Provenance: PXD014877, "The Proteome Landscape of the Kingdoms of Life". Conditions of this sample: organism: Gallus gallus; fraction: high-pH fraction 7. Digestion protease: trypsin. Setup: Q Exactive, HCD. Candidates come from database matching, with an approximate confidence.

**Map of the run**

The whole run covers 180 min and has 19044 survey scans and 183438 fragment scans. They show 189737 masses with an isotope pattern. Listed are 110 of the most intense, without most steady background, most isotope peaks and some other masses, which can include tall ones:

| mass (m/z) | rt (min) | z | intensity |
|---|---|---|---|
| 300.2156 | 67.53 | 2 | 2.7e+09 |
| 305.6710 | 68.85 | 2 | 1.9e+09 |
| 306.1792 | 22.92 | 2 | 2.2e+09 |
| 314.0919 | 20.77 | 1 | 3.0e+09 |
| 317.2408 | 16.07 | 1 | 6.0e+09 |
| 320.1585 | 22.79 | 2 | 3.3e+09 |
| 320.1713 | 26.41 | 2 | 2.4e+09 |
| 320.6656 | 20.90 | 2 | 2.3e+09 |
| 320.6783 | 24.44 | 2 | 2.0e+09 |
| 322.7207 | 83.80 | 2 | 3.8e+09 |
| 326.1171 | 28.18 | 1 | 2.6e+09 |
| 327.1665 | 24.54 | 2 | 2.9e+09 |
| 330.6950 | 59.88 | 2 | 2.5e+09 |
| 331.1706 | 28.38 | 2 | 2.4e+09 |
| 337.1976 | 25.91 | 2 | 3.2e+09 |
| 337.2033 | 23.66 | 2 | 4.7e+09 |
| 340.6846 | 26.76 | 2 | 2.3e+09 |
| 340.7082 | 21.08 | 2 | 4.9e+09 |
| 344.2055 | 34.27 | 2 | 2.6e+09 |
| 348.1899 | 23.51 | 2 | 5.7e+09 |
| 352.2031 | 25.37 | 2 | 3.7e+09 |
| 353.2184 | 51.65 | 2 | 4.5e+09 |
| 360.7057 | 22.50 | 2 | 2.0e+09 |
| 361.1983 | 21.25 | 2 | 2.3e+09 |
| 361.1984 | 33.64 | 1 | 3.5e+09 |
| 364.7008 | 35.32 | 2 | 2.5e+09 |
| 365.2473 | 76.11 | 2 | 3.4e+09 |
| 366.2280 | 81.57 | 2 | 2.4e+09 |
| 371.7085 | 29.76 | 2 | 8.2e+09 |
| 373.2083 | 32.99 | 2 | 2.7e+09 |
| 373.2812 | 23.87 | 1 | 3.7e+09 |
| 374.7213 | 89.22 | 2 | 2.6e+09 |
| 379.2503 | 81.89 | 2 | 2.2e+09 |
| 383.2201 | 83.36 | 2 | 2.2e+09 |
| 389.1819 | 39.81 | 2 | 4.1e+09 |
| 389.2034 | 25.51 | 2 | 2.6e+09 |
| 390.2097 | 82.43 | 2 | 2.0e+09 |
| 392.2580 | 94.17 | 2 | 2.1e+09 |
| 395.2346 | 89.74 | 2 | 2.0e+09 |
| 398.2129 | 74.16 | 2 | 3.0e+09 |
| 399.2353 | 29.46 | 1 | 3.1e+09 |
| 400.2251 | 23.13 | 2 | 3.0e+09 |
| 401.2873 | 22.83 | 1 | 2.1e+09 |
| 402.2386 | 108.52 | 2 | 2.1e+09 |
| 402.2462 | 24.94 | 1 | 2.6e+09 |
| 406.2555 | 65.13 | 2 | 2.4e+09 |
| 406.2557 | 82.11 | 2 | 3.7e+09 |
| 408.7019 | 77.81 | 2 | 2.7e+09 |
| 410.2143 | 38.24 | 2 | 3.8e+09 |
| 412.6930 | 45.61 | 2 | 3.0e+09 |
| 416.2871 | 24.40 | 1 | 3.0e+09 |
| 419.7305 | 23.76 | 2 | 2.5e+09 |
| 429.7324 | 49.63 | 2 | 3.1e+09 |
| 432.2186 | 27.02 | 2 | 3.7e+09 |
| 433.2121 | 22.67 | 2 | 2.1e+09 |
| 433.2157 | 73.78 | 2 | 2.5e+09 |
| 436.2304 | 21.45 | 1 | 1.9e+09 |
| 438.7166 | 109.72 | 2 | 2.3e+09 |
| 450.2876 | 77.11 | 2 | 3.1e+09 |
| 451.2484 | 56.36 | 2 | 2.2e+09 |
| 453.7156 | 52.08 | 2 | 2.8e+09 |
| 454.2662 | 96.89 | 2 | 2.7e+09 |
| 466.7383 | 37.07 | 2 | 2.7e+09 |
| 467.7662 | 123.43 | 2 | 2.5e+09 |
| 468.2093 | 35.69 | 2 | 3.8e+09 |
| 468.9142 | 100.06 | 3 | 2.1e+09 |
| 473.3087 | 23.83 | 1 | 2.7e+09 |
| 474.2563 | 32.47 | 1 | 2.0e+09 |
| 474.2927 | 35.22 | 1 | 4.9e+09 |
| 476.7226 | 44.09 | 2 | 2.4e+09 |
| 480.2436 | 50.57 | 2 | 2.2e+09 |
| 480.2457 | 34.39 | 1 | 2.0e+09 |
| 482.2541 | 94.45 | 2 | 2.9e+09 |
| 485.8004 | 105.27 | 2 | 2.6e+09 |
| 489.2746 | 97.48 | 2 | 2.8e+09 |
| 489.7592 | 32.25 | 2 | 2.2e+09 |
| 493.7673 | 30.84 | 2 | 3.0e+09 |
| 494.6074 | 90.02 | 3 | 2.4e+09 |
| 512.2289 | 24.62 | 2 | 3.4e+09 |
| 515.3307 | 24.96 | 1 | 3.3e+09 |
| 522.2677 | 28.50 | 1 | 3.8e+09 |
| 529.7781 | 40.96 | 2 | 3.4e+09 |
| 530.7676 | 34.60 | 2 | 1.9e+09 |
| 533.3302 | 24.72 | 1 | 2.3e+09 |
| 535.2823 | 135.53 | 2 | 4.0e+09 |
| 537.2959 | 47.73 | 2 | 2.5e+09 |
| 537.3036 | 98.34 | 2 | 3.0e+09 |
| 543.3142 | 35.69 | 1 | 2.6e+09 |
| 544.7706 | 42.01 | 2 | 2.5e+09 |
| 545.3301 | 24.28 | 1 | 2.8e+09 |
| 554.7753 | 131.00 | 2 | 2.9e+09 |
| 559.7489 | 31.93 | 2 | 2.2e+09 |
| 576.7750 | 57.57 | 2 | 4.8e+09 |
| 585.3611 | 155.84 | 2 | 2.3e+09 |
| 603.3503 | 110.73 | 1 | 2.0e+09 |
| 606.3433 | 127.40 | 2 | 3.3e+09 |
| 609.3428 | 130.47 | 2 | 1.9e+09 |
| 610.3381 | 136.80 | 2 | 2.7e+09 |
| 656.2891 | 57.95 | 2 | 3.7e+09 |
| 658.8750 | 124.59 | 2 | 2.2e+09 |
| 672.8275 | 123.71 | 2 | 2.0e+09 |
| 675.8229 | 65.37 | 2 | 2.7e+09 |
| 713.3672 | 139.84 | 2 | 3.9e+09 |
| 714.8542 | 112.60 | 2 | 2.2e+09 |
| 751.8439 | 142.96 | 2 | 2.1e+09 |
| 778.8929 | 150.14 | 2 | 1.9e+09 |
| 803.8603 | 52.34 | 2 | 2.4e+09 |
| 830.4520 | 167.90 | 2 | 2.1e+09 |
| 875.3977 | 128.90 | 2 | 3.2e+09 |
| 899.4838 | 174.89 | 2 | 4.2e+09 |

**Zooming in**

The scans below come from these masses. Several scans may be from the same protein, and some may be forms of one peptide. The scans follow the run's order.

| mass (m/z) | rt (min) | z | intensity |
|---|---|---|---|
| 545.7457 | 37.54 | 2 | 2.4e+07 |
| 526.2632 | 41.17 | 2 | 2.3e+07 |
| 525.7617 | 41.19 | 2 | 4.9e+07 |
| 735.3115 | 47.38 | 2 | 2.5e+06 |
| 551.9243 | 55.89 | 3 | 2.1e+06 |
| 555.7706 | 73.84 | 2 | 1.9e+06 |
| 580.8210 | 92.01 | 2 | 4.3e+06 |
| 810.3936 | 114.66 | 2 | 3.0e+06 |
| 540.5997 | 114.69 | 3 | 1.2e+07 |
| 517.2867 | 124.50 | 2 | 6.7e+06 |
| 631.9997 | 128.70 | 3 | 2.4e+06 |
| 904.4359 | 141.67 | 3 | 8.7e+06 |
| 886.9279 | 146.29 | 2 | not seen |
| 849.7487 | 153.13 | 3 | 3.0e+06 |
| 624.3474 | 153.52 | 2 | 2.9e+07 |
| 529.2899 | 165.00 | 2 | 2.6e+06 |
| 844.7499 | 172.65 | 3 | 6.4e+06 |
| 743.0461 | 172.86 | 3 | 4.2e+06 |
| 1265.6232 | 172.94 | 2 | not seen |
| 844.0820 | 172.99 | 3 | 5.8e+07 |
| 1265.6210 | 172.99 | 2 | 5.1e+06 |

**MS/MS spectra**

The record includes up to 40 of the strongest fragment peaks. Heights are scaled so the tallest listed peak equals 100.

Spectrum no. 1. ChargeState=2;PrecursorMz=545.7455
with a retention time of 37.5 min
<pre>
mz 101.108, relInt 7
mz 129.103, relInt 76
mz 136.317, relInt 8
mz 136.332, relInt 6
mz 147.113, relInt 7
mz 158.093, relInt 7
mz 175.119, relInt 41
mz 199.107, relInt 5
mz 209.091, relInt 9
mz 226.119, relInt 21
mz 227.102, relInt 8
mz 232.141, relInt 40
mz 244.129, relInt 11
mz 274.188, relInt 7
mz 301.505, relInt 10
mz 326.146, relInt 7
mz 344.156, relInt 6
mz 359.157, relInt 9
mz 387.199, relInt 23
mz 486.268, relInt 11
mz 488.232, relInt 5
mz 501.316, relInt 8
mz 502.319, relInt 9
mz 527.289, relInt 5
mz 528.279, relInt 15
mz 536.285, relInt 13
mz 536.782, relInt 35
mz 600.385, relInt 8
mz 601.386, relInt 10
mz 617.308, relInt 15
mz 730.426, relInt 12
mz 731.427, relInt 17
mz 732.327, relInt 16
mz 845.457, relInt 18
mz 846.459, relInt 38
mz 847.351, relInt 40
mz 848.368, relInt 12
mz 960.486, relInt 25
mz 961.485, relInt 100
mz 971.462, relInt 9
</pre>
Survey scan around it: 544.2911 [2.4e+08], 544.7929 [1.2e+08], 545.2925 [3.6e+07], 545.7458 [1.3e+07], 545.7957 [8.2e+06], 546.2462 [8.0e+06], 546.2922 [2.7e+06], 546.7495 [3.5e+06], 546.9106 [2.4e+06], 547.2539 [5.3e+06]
Labelled peaks: y1 +R (175.119); y3 +PD (387.199); y4 +V (486.268); y5 +M (617.308); y8²⁺ +KDD (488.232); b2 +DK (244.129); b3 +D (359.157); y1-NH3 (158.093); b2-H2O (226.119); b2-NH3 (227.102); immonium K (101.108)
Ranking:
#1 DKDDMVPDR - very high

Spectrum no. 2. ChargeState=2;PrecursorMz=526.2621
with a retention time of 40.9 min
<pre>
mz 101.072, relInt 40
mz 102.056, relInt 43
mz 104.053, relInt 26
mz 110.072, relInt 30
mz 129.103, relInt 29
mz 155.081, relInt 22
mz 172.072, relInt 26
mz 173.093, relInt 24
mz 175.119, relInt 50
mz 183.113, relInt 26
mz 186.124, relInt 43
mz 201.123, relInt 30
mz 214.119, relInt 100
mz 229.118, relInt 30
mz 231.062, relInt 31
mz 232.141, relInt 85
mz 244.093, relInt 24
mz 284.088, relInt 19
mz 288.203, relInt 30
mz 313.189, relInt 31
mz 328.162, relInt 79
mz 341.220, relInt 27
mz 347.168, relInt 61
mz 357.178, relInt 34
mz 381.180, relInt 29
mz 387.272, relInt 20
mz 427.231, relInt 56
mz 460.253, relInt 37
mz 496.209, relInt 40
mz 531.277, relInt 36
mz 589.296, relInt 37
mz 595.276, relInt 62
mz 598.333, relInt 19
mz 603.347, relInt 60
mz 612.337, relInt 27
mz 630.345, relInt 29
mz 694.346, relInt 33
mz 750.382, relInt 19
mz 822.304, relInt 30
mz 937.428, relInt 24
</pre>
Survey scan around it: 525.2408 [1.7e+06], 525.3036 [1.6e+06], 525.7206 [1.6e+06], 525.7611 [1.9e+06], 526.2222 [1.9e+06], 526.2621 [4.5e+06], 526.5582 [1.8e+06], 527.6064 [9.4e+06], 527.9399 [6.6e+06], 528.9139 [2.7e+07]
Labelled peaks: y3 +SM[+15.9949]K (381.180); y4 +D (496.209); y5 +V (595.276); y6 +V (694.346); y8 +DQ (937.428); b2 +LD (229.118); b3 +Q (357.178); y1-H2O (129.103); y5-CH4SO (531.277); y6-CH4SO (630.345); a2 (201.123); immonium Q (101.072); immonium M (104.053)
Ranking:
#1 LDQVVDSM[+15.9949]K isolated at M+1 - very high

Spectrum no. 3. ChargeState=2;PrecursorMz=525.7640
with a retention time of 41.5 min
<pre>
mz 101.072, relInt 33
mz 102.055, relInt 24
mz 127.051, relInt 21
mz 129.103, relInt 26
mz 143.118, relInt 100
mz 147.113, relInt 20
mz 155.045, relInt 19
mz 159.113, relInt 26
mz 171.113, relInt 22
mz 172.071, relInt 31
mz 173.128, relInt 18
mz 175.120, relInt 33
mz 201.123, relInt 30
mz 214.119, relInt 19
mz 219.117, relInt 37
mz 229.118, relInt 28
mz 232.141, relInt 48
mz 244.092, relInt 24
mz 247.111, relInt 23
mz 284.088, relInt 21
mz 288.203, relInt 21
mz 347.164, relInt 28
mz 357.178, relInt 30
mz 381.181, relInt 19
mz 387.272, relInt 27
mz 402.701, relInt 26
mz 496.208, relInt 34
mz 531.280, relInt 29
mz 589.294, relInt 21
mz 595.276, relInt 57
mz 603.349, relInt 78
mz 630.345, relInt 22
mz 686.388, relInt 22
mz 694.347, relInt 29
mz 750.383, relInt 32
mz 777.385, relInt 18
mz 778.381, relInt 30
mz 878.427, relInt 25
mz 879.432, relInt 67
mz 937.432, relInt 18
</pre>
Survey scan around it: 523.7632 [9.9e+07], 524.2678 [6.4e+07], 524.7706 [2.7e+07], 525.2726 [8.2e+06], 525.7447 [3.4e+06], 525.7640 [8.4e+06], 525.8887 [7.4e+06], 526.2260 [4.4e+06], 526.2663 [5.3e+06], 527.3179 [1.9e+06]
Labelled peaks: y1 +K (147.113); y3 +SM[+15.9949] (381.181); y4 +D (496.208); y5 +V (595.276); y6 +V (694.347); y8 +DQ (937.432); b2 +LD (229.118); b3 +Q (357.178); y1-H2O (129.103); y5-CH4SO (531.280); y6-CH4SO (630.345); y7-H2O²⁺ (402.701); a2 (201.123); immonium Q (101.072)
Ranking:
#1 LDQVVDSM[+15.9949]K - high

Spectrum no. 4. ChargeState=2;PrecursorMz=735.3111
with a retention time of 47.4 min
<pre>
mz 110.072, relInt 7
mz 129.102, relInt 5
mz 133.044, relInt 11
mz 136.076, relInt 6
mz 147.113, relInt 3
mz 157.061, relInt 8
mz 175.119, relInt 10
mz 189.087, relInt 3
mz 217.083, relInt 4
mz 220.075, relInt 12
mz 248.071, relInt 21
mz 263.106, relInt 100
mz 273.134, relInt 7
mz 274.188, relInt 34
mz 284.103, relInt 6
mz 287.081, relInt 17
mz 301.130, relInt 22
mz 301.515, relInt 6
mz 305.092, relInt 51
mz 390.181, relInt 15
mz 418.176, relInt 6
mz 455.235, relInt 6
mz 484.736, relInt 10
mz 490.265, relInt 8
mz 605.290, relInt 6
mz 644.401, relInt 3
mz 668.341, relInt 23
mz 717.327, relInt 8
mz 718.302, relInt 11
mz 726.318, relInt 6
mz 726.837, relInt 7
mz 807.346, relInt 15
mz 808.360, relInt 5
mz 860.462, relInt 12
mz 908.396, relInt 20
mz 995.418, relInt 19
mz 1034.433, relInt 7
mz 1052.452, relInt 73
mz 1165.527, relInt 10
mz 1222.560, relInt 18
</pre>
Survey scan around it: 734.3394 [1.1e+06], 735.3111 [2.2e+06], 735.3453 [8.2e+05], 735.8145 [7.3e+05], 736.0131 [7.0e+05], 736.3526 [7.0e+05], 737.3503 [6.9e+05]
Labelled peaks: y1 +R (175.119); y2 +V (274.188); y4 +TD (490.265); y5 +D (605.290); y7 +SD (807.346); y8 +T (908.396); y10 +GS (1052.452); y11 +L (1165.527); y12 +G (1222.560); b2 +C[+57.0215]S (248.071); b3 +G (305.092); b4 +L (418.176); y10-H2O (1034.433); b3-H2O (287.081); a1 (133.044); a2 (220.075); a4 (390.181); int(ST) (189.087); int(DT) (217.083)
Ranking:
#1 C[+57.0215]SGLGSTSDDTDVR - very high

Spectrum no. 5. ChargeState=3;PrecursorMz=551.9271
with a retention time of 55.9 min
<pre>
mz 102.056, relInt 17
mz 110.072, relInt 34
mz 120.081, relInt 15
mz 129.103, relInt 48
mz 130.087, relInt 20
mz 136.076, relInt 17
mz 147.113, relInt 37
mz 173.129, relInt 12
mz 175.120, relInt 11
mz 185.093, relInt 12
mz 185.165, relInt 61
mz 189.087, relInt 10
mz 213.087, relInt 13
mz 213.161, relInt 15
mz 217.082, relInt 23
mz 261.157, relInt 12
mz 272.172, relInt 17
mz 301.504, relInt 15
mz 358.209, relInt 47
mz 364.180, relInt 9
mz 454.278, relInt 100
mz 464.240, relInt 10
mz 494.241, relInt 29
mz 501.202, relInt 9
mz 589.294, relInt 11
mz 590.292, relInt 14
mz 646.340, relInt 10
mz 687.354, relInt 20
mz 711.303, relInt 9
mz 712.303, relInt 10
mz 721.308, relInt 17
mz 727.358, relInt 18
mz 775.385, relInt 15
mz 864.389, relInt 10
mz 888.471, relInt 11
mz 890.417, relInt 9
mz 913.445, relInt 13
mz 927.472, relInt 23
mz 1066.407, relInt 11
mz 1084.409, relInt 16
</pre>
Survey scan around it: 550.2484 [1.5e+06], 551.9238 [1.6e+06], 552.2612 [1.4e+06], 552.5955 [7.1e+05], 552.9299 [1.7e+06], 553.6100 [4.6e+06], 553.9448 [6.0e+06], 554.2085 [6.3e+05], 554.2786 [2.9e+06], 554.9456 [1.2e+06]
Labelled peaks: y1 +K (147.113); y2 +N (261.157); y3 +P (358.209); y12²⁺ (721.308); b2 +LV (213.161); y1-H2O (129.103); y1-NH3 (130.087); y12-H2O²⁺ (712.303); a2 (185.165); immonium E (102.056); immonium H (110.072)
Ranking:
#1 LVEDEDHLETDPNK - moderate

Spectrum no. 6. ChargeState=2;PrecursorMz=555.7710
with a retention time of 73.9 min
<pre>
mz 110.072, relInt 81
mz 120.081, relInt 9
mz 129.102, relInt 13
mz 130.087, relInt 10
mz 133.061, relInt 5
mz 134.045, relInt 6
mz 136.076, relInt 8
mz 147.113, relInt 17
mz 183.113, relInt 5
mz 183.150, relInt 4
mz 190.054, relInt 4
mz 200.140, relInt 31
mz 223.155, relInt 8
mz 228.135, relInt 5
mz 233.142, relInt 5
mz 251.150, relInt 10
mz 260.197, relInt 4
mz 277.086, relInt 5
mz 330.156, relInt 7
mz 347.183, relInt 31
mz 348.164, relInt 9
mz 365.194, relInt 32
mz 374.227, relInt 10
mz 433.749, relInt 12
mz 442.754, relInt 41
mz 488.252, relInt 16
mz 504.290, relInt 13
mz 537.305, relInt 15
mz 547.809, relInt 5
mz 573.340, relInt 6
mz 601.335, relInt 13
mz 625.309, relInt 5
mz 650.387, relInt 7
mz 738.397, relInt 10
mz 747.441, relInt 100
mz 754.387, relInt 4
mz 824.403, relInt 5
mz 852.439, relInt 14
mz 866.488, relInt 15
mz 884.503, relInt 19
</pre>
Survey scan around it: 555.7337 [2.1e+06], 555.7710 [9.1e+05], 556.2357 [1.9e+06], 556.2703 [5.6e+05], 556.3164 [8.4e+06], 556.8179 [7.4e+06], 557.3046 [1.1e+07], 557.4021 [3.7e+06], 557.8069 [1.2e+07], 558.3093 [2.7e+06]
Labelled peaks: y1 +N (133.061); b2 +HL (251.150); b3 +N (365.194); b6 +LEF (754.387); b2-H2O (233.142); b3-H2O (347.183); b3-NH3 (348.164); a2 (223.155); immonium H (110.072); immonium F (120.081)
Ranking:
#1 HLNLEFHSN - high

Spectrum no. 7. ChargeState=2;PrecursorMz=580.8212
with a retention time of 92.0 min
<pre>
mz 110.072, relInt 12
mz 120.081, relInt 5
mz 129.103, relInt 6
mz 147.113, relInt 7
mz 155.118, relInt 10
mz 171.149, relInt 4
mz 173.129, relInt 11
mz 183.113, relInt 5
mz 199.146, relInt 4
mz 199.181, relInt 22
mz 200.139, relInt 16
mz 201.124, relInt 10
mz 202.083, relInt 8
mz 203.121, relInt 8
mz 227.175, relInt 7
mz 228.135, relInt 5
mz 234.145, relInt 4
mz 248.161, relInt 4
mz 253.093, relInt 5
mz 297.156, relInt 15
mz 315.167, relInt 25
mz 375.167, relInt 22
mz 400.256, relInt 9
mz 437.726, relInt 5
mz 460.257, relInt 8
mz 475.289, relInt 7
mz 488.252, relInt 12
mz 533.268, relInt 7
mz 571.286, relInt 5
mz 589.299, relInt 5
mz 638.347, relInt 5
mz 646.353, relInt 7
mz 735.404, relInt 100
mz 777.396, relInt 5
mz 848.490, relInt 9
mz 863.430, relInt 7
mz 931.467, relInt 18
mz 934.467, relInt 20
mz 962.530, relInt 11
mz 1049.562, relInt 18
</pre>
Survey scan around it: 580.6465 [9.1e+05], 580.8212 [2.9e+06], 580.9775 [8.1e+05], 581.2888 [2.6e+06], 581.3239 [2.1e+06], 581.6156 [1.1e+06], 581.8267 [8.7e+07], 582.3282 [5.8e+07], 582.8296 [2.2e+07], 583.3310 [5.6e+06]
Labelled peaks: y1 +K (147.113); y8 (863.430); y9 +A (934.467); b2 +LI (227.175); y1-H2O (129.103); y3-H2O (315.167); a2 (199.181)
Ranking:
#1 LIASC[+57.0215]LVAGEK - high

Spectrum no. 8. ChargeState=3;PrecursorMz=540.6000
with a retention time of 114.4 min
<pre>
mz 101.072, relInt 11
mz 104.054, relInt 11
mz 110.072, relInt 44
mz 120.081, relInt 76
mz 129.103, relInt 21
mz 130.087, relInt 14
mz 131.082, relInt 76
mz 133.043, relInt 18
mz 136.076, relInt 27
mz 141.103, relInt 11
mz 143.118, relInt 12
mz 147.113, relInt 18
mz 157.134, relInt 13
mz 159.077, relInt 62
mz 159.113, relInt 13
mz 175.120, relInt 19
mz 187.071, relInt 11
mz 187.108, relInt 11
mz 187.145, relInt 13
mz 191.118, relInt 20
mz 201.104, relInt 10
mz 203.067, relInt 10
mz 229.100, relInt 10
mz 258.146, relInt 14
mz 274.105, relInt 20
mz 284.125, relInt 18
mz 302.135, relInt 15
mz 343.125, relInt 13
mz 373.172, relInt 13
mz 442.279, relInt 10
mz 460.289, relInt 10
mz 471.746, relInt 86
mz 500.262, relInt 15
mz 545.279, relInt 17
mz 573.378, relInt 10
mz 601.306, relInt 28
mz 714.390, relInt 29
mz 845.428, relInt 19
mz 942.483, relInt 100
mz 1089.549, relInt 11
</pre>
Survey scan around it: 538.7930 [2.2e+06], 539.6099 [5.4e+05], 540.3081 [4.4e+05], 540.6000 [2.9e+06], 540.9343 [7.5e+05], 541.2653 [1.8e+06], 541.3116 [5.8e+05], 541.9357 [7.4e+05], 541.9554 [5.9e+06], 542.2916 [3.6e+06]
Labelled peaks: y1 +R (175.120); y4 +HST (500.262); y5 +T (601.306); y6 +L (714.390); y7 +M (845.428); y8 +P (942.483); y8²⁺ (471.746); y9 +F (1089.549); y9²⁺ (545.279); b2 +SA (159.077); b3 +D (274.105); b4-H2O (343.125); a2 (131.082); int(SV-CO) (159.113); int(AD) (187.071); int(SV) (187.108); int(PM-CO) (201.104); int(DS) (203.067); int(PM) (229.100); int(SVA) (258.146); int(DSV-H2O) (284.125); int(DSV) (302.135); int(ADSV) (373.172); immonium M (104.054); immonium H (110.072); immonium F (120.081)
Ranking:
#1 SADSVAFPMLTHSTR - very high

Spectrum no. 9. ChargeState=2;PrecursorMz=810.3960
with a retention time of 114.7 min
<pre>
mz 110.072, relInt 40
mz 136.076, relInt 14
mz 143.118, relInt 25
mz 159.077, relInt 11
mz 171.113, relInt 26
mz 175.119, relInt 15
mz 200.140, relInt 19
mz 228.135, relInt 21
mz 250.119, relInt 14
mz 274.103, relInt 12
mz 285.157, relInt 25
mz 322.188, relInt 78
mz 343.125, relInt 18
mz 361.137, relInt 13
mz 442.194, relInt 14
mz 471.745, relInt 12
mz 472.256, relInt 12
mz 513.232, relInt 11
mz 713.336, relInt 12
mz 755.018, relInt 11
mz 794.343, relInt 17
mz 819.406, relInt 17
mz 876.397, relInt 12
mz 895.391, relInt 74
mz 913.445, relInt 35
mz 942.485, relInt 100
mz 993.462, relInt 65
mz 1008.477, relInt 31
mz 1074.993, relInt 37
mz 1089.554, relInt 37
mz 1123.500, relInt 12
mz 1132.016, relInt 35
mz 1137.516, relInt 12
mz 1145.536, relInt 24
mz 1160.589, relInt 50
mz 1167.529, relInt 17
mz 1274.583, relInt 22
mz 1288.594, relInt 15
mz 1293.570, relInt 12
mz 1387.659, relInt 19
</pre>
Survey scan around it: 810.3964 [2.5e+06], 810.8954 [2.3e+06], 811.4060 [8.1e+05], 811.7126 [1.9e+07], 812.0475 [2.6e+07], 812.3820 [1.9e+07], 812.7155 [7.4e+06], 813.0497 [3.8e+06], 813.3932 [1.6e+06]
The same neutral mass as scan 8, at another charge and at about the same time. Recurring here: scan 8's b2, b3, y1, y8, y8²⁺ and y9.
Labelled peaks: y1 +R (175.119); y8 (942.485); y8²⁺ (471.745); y9 +F (1089.554); y10 +A (1160.589); b2 +SA (159.077); b3 +D (274.103); b4 +S (361.137); b4-H2O (343.125); b5-H2O (442.194); b6-H2O (513.232); immonium H (110.072)
Ranking:
#1 SADSVAFPMLTHSTR - very high

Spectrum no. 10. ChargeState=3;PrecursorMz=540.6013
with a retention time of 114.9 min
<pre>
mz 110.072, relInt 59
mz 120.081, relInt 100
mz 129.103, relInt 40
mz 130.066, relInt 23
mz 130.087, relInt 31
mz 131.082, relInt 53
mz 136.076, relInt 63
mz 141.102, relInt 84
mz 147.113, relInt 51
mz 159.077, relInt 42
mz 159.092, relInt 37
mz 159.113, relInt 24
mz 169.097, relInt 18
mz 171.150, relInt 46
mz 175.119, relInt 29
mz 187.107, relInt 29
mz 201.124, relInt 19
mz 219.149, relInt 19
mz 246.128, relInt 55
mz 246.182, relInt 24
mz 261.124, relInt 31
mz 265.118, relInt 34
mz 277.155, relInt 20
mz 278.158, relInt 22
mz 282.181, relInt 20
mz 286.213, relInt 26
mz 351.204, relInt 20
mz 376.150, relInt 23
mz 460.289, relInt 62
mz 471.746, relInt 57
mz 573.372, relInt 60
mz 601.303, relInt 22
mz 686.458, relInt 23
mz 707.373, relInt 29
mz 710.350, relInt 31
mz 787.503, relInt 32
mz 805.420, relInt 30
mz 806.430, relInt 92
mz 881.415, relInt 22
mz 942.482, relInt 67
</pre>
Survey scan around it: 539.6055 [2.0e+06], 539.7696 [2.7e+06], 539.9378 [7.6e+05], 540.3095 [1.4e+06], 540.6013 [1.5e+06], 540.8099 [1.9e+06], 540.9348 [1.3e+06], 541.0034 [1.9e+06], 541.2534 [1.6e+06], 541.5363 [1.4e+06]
Same precursor as scan 8. The peaks in common include scan 8's b2, y1, y5, y8 and y8²⁺.
Labelled peaks: y1 +R (175.119); y5 (601.303); y8 +PML (942.482); y8²⁺ (471.746); b2 +SA (159.077); a2 (131.082); immonium H (110.072); immonium F (120.081)
Ranking:
#1 SADSVAFPMLTHSTR - low

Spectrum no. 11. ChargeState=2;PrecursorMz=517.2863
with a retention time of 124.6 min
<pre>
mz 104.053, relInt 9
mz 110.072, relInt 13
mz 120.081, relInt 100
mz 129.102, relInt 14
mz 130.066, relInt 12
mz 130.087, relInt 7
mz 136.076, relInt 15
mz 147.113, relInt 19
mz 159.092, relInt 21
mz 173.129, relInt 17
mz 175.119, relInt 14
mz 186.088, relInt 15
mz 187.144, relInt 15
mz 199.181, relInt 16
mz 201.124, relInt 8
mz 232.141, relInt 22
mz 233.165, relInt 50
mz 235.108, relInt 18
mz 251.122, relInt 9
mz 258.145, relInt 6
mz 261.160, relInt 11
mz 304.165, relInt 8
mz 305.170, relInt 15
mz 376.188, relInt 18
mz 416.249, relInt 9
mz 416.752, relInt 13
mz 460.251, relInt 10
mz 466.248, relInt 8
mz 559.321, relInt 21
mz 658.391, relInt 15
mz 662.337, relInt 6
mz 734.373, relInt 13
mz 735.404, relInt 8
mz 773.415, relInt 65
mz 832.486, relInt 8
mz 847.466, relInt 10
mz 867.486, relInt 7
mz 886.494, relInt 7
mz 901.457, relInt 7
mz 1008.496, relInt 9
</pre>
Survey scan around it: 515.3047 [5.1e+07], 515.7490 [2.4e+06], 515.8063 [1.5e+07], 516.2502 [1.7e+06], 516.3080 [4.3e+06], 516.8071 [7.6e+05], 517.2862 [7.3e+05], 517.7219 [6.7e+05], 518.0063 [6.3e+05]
Labelled peaks: y1 +K (147.113); y4 +QGQ (460.251); y5 +V (559.321); y6 +V (658.391); y7 +D (773.415); y8 +I (886.494); b2 +FI (261.160); b3 +D (376.188); y1-H2O (129.102); y1-NH3 (130.087); y2-NH3 (258.145); a2 (233.165); int(QG) (186.088); immonium F (120.081)
Ranking:
#1 FIDVVQGQK - low
#2 FLDVVIDGR - very low

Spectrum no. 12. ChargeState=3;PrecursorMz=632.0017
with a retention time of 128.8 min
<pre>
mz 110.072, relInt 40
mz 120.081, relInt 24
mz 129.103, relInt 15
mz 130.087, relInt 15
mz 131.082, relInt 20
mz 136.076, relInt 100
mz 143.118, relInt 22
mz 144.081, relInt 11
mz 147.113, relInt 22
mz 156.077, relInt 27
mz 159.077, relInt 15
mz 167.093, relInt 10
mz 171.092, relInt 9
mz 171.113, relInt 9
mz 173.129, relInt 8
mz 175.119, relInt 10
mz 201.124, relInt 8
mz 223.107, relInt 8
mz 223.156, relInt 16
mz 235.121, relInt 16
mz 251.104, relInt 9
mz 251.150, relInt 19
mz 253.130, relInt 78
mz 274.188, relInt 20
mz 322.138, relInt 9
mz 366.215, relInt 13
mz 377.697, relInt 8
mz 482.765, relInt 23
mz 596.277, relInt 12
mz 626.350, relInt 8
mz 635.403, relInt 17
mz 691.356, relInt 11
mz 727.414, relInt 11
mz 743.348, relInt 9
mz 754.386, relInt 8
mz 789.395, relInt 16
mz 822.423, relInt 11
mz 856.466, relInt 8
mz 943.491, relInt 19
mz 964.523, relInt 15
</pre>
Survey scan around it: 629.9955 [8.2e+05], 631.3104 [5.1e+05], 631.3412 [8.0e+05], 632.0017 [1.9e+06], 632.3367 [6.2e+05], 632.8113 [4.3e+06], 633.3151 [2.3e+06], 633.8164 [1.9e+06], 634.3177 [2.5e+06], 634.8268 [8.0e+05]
Labelled peaks: y1 +K (147.113); y14²⁺ (822.423); b2 +HL (251.150); b6 (754.386); b6²⁺ (377.697); b13²⁺ (789.395); y1-H2O (129.103); y1-NH3 (130.087); a2 (223.156); immonium H (110.072); immonium F (120.081)
Ranking:
#1 HLNLEFH[+57.0215]SNLISDAVK - very low

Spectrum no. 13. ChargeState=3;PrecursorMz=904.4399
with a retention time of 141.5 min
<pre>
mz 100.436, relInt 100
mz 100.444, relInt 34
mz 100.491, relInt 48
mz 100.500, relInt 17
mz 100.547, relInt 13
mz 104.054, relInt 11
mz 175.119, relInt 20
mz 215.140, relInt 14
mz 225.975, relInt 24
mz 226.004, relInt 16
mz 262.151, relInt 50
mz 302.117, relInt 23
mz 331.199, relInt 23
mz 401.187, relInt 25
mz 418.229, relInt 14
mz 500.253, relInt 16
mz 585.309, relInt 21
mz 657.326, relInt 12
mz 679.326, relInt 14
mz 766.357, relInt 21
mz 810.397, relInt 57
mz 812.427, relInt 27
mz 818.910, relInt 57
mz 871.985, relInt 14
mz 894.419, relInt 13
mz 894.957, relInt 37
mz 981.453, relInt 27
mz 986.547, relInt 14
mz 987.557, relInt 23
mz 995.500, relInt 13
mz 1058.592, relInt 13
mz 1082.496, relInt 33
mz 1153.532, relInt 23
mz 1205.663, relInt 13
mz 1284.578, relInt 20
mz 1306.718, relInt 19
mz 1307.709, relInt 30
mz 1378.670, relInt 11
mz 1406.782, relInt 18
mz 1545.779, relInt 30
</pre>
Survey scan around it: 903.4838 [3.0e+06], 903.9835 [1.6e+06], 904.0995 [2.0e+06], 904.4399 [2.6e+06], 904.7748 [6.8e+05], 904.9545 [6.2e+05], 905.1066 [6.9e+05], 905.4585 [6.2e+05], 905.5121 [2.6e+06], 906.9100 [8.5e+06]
Labelled peaks: y3 +PSK (331.199); y4 +S (418.229); y7 +SSS (679.326); y8 +S (766.357); y9 +Q (894.419); y10 +S (981.453); y11 +T (1082.496); y12 +A (1153.532); y13 +M (1284.578); a2 (215.140); immonium M (104.054)
Ranking:
#1 ELPMPTTNTGTAVLMATSQSSSSSPSK isolated at M+1 - high

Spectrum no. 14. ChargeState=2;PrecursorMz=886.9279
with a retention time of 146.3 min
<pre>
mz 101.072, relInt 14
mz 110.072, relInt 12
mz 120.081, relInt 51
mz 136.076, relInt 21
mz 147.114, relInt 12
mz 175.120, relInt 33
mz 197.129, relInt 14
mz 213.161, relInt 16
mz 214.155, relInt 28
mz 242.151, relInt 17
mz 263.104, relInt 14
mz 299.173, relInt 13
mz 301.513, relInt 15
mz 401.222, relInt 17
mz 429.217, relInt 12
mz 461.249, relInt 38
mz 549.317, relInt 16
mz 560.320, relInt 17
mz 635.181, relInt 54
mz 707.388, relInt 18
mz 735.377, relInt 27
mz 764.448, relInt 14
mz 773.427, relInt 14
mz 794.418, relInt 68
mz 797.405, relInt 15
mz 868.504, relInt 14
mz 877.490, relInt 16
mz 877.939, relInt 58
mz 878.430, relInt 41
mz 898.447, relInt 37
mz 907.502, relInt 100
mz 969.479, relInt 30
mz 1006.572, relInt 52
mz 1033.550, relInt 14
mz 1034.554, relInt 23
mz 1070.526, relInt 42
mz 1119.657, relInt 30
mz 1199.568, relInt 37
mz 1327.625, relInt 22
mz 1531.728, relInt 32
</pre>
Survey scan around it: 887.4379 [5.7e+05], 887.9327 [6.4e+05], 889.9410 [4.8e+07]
Labelled peaks: y1 +R (175.120); y4 +FLN (549.317); y6 +GE (735.377); y7 +Y (898.447); y8 +A (969.479); y9 +T (1070.526); y10 +E (1199.568); y11 +Q (1327.625); y13 +GF (1531.728); b2 +QL (242.151); b3 +G (299.173); b4-NH3 (429.217); a1 (101.072); a2 (214.155); parent-H2O²⁺ (877.939); parent-NH3²⁺ (878.430); immonium F (120.081); immonium Y (136.076)
Ranking:
#1 QLGFQETAYGEFLNR - high

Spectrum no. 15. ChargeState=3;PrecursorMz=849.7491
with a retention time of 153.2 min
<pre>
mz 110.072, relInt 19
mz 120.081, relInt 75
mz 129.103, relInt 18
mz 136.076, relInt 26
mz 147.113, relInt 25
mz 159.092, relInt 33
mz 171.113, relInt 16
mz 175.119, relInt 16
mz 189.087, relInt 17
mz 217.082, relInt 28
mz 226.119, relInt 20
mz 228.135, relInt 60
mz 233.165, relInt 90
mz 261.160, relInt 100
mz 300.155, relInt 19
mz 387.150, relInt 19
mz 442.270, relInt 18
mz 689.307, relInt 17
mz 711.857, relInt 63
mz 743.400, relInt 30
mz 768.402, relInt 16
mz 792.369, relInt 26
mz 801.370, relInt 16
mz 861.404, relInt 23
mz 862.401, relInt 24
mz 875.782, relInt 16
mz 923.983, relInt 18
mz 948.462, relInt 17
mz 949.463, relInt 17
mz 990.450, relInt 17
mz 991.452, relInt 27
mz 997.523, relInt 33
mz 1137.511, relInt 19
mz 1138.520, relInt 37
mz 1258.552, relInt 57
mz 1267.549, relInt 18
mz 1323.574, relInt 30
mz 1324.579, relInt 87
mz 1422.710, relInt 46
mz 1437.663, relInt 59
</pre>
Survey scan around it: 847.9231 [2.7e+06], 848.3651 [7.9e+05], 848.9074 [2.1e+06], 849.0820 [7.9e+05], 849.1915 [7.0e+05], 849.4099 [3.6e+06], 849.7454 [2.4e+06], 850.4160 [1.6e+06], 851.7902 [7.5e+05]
Labelled peaks: y1 +K (147.113); y9 (997.523); y14 (1422.710); y14²⁺ (711.857); y15²⁺ +L (768.402); b2 +SE (217.082); y1-H2O (129.103); b4-H2O (387.150); b8-H2O (862.401); a2 (189.087); immonium H (110.072); immonium F (120.081)
Ranking:
#1 SESTFQVTMLPGDGVGPELM[+15.9949]HAVK isolated at M+1 - low

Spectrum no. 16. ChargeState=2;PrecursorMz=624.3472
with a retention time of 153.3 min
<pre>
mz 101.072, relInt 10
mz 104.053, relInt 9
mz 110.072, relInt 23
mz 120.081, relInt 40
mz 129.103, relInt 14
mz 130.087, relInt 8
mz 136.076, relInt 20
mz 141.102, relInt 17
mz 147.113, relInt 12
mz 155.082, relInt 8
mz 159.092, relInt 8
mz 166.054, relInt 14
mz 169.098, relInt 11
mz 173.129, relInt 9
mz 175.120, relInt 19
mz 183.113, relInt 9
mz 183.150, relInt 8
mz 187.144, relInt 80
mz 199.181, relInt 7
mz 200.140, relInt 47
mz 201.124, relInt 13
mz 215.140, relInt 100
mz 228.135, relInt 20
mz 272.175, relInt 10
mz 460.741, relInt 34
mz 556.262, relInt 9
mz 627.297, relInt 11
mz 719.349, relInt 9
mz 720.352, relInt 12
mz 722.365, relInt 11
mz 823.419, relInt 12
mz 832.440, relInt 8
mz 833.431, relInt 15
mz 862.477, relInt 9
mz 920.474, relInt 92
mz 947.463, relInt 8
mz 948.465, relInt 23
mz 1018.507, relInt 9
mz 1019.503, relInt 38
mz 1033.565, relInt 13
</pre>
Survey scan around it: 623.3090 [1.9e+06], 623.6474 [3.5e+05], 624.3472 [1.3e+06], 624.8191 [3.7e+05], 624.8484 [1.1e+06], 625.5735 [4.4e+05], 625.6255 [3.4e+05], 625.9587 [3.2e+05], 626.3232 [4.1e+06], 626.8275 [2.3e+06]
Labelled peaks: y1 +K (147.113); y7 (823.419); y8 +P (920.474); y8²⁺ (460.741); y9 +I (1033.565); b2 +TL (215.140); y1-H2O (129.103); y1-NH3 (130.087); a2 (187.144); int(PTDLE) (556.262); int(PTDLEA) (627.297); immonium F (120.081)
Ranking:
#1 TLIPTDLEAFK - very high

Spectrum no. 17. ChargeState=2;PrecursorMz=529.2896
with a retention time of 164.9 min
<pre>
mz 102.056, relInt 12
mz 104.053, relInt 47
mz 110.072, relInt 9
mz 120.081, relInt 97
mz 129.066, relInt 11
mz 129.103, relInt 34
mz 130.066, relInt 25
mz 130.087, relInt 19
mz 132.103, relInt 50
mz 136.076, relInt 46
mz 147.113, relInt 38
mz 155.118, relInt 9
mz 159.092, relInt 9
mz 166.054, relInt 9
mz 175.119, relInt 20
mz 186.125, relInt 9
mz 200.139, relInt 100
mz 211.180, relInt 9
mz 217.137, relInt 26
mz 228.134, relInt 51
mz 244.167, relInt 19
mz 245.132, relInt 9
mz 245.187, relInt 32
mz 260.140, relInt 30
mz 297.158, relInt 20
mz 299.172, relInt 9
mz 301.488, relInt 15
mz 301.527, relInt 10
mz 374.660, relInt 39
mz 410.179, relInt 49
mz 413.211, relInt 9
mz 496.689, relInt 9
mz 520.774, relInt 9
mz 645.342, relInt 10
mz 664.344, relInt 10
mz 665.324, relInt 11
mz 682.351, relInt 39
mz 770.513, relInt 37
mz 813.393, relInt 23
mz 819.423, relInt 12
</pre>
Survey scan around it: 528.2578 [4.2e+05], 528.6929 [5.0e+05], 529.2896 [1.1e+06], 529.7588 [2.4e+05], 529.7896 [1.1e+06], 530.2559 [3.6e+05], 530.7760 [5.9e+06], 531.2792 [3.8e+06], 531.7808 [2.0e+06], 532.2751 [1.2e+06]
Labelled peaks: y1 +L (132.103); y2 +L (245.187); b2 +NI (228.134); b3 +A (299.172); b4 +N (413.211); b7 +PTA (682.351); b8 +M (813.393); b7-H2O (664.344); b7-NH3 (665.324); a2 (200.139); parent-NH3²⁺ (520.774); immonium M (104.053)
Ranking:
#1 NIANPTAMLL - very high

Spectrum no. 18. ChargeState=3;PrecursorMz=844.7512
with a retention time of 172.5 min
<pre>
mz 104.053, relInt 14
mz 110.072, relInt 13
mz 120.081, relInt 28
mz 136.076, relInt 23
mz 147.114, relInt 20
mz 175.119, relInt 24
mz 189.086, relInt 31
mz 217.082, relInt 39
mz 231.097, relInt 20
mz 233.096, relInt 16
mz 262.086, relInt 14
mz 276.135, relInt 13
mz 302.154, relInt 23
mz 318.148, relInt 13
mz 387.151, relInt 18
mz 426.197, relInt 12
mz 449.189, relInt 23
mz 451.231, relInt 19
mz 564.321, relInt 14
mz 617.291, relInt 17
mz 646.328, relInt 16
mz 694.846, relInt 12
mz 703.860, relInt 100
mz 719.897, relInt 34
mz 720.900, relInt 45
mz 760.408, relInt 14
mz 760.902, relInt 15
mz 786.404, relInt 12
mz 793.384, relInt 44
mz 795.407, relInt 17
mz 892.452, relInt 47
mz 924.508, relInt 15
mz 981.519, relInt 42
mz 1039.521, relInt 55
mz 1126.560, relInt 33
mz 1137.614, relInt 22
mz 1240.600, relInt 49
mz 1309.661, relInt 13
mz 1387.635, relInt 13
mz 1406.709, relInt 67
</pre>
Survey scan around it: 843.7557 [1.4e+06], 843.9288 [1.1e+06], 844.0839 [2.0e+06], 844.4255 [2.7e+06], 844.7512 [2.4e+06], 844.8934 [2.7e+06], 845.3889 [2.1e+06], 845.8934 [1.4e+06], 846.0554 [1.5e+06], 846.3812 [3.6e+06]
Labelled peaks: y1 +K (147.114); y8 (924.508); y9 +G (981.519); y11 +GV (1137.614); y13 +GD (1309.661); y14 +P (1406.709); y14²⁺ (703.860); y15²⁺ +L (760.408); b2 +SE (217.082); y13-H2O²⁺ (646.328); y14-H2O²⁺ (694.846); b4-H2O (387.151); a2 (189.086); int(TM) (233.096); int(FQ) (276.135); int(PGDGV) (426.197); immonium M (104.053); immonium H (110.072); immonium F (120.081)
Ranking:
#1 SESTFQVTMLPGDGVGPELMHAVK isolated at M+2 - high

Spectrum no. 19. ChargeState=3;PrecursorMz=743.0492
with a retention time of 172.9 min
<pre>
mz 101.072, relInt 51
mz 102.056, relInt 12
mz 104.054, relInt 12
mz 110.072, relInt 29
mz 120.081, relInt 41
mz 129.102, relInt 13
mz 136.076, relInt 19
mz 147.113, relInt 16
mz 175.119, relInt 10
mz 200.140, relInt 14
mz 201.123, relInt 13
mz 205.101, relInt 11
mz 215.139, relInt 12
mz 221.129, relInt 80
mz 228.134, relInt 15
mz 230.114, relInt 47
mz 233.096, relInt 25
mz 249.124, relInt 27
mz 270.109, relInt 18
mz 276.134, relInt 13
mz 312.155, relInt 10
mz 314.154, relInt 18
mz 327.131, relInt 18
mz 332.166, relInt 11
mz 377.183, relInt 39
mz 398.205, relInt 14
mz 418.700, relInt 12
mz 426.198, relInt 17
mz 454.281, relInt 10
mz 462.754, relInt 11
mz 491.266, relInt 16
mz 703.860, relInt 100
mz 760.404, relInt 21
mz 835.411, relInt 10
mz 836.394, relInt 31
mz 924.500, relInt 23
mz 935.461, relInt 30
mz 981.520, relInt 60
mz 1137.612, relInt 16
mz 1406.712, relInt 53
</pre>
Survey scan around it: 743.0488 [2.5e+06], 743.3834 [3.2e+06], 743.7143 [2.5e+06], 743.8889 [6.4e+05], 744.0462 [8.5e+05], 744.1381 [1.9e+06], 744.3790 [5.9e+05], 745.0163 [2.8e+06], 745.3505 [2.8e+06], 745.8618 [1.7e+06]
Labelled peaks: y1 +K (147.113); y4 +HAV (454.281); y8 (924.500); y8²⁺ (462.754); y9 +G (981.520); y9²⁺ (491.266); y11 +GV (1137.612); y14 +PGD (1406.712); y14²⁺ (703.860); y15²⁺ +L (760.404); b2 +TF (249.124); b3 +Q (377.183); y1-H2O (129.102); a2 (221.129); int(QV-CO) (200.140); int(VT) (201.123); int(TM-CO) (205.101); int(QV) (228.134); int(TM) (233.096); int(PGD) (270.109); int(FQ) (276.134); int(VTM-H2O) (314.154); int(PGDG) (327.131); int(VTM) (332.166); int(PGDGV) (426.198); immonium Q (101.072); immonium E (102.056); immonium M (104.054); immonium H (110.072); immonium F (120.081)
Ranking:
#1 TFQVTMLPGDGVGPELMHAVK - high

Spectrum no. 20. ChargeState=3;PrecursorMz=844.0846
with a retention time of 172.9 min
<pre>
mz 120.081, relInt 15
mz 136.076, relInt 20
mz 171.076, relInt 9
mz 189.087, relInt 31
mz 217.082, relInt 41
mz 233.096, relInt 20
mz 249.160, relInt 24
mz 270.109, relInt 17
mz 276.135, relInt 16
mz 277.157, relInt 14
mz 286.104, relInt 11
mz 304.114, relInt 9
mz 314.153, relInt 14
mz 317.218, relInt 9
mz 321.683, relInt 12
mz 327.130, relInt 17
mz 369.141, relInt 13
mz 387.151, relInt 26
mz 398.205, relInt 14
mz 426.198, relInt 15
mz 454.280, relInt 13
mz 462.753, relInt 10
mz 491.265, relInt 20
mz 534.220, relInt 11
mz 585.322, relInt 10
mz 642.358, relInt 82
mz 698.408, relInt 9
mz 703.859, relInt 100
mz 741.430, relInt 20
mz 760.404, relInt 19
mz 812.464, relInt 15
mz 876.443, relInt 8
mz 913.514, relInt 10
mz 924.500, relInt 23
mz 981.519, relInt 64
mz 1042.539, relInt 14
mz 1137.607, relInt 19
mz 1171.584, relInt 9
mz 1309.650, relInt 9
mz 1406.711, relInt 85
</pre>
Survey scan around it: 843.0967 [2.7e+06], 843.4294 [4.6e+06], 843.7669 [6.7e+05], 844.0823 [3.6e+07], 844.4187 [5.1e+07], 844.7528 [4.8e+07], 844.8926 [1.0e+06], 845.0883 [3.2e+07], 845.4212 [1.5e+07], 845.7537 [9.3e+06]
Relative to scan 19, this peptide measures about 303.11 Da heavier. The peaks in common include scan 19's y8, y8²⁺, y9, y9²⁺, y11, y14, y14²⁺ and y15²⁺.
Labelled peaks: y3 +AVK (317.218); y4 +H (454.280); y5 +M (585.322); y6 +L (698.408); y8 +PE (924.500); y8²⁺ (462.753); y9 +G (981.519); y9²⁺ (491.265); y11 +GV (1137.607); y13 +GD (1309.650); y14 +P (1406.711); y14²⁺ (703.859); y15²⁺ +L (760.404); y17²⁺ +TM (876.443); b2 +SE (217.082); b3 +S (304.114); b3-H2O (286.104); b4-H2O (387.151); b5-H2O (534.220); a2 (189.087); int(TM) (233.096); int(PGD) (270.109); int(FQ) (276.135); int(PGDG) (327.130); int(PGDGV) (426.198); immonium F (120.081)
Ranking:
#1 SESTFQVTMLPGDGVGPELMHAVK - very high

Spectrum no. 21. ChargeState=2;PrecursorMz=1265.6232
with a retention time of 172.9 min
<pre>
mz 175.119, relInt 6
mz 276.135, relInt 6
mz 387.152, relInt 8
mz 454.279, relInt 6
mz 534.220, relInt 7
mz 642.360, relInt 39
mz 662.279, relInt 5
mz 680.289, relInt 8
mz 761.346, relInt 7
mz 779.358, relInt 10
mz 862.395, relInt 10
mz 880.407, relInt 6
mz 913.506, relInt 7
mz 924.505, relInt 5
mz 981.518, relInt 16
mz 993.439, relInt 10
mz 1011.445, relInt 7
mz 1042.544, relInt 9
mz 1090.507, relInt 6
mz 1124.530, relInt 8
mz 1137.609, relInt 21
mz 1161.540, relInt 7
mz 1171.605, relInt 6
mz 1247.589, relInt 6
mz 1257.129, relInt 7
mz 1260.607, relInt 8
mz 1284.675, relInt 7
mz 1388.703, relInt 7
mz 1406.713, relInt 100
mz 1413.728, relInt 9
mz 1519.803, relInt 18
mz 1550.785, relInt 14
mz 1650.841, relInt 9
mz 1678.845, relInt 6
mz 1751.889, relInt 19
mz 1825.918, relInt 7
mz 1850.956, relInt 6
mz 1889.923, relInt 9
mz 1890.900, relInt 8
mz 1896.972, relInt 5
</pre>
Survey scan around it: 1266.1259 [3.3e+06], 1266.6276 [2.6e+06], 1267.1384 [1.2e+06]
Same neutral mass as scan 20, in a different charge state and at about the same time. Shared peaks include scan 20's y4, y8, y9, y11 and y14.
Labelled peaks: y4 (454.279); y8 (924.505); y9 +G (981.518); y11 +GV (1137.609); y14 +PGD (1406.713); y15 +L (1519.803); y16 +M (1650.841); y17 +T (1751.889); y18 +V (1850.956); b6 (680.289); b7 +V (779.358); b8 +T (880.407); b9 +M (1011.445); b10 +L (1124.530); y14-H2O (1388.703); b4-H2O (387.152); b5-H2O (534.220); b6-H2O (662.279); b7-H2O (761.346); b8-H2O (862.395); b9-H2O (993.439); b12-H2O (1260.607); int(FQ) (276.135)
Ranking:
#1 SESTFQVTMLPGDGVGPELMHAVK - high

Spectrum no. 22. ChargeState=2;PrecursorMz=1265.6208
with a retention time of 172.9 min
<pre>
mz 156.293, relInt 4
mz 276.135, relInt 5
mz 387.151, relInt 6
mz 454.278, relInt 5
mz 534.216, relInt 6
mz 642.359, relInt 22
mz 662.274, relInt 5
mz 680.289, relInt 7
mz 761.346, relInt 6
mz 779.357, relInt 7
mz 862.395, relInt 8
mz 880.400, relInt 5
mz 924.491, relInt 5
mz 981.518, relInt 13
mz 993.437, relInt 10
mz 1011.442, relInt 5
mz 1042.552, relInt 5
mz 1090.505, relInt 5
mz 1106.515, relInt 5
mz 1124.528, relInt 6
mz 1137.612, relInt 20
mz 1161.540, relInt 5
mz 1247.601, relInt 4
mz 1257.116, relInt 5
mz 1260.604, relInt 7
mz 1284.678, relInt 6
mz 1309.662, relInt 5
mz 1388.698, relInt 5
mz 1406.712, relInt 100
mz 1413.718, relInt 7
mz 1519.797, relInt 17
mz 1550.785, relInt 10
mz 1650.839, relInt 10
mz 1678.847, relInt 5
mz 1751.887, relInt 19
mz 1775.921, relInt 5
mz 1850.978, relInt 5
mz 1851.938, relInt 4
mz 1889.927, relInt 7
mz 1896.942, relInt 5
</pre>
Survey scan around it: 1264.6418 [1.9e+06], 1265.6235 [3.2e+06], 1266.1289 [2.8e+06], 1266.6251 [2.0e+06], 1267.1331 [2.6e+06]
Same precursor as scan 21 and at about the same time. Shared peaks include scan 21's y4, y8, y9, y11, y14, y15, y16 and y17.
Labelled peaks: y4 (454.278); y8 (924.491); y9 +G (981.518); y11 +GV (1137.612); y13 +GD (1309.662); y14 +P (1406.712); y15 +L (1519.797); y16 +M (1650.839); y17 +T (1751.887); b6 (680.289); b7 +V (779.357); b8 +T (880.400); b9 +M (1011.442); b10 +L (1124.528); y14-H2O (1388.698); b4-H2O (387.151); b5-H2O (534.216); b6-H2O (662.274); b7-H2O (761.346); b8-H2O (862.395); b9-H2O (993.437); b10-H2O (1106.515); b12-H2O (1260.604); parent-NH3²⁺ (1257.116); int(FQ) (276.135)
Ranking:
#1 SESTFQVTMLPGDGVGPELMHAVK - high

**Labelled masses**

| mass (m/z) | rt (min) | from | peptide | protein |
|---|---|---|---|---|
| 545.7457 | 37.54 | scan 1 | DKDDMVPDR | GAPVD1 |
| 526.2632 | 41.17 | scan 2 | LDQVVDSM[+15.9949]K isolated at M+1 | IDH3B |
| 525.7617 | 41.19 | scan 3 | LDQVVDSM[+15.9949]K | IDH3B |
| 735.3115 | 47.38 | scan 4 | C[+57.0215]SGLGSTSDDTDVR | GAPVD1 |
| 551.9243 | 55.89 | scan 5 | LVEDEDHLETDPNK (uncertain) | GAPVD1, if the peptide is right |
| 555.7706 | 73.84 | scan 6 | HLNLEFHSN | IDH3B |
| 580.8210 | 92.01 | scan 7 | LIASC[+57.0215]LVAGEK | GAPVD1 |
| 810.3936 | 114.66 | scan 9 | SADSVAFPMLTHSTR | GAPVD1 |
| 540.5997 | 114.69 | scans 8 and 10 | SADSVAFPMLTHSTR | GAPVD1 |
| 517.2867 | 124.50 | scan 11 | FIDVVQGQK (uncertain) | - |
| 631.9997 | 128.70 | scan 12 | HLNLEFH[+57.0215]SNLISDAVK (only a guess) | IDH3B, if the peptide is right |
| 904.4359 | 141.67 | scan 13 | ELPMPTTNTGTAVLMATSQSSSSSPSK isolated at M+1 | GAPVD1 |
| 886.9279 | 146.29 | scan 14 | QLGFQETAYGEFLNR | GAPVD1 |
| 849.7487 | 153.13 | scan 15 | SESTFQVTMLPGDGVGPELM[+15.9949]HAVK isolated at M+1 (uncertain) | IDH3B, if the peptide is right |
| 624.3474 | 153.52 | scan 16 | TLIPTDLEAFK | GAPVD1 |
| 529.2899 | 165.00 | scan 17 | NIANPTAMLL | IDH3B |
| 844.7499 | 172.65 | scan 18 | SESTFQVTMLPGDGVGPELMHAVK isolated at M+2 | IDH3B |
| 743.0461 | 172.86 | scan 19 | TFQVTMLPGDGVGPELMHAVK | IDH3B |
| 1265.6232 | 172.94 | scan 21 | SESTFQVTMLPGDGVGPELMHAVK | IDH3B |
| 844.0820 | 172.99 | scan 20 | SESTFQVTMLPGDGVGPELMHAVK | IDH3B |
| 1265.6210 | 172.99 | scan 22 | SESTFQVTMLPGDGVGPELMHAVK | IDH3B |

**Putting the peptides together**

- Scans 1, 4, 7, 8, 9, 13, 14 and 16: 7 peptides of GTPase-activating protein and VPS9 domain-containing protein 1 (GAPVD1, A0A3Q2TVQ8). These scans cover residues 88-102, 109-119, 768-781, 905-915, 955-981, 1030-1038 and 1140-1154 of its 1488 residues. Scans 5 and 10 may belong here too.
- Scans 2, 3, 6, 17, 18, 19, 20, 21 and 22: 5 peptides of Isocitrate dehydrogenase [NAD] subunit, mitochondrial (IDH3B, A0A8V0XTU3). These scans cover residues 44-67, 96-104, 317-326 and 334-342 of its 457 residues. Scans 12 and 15 may belong here too.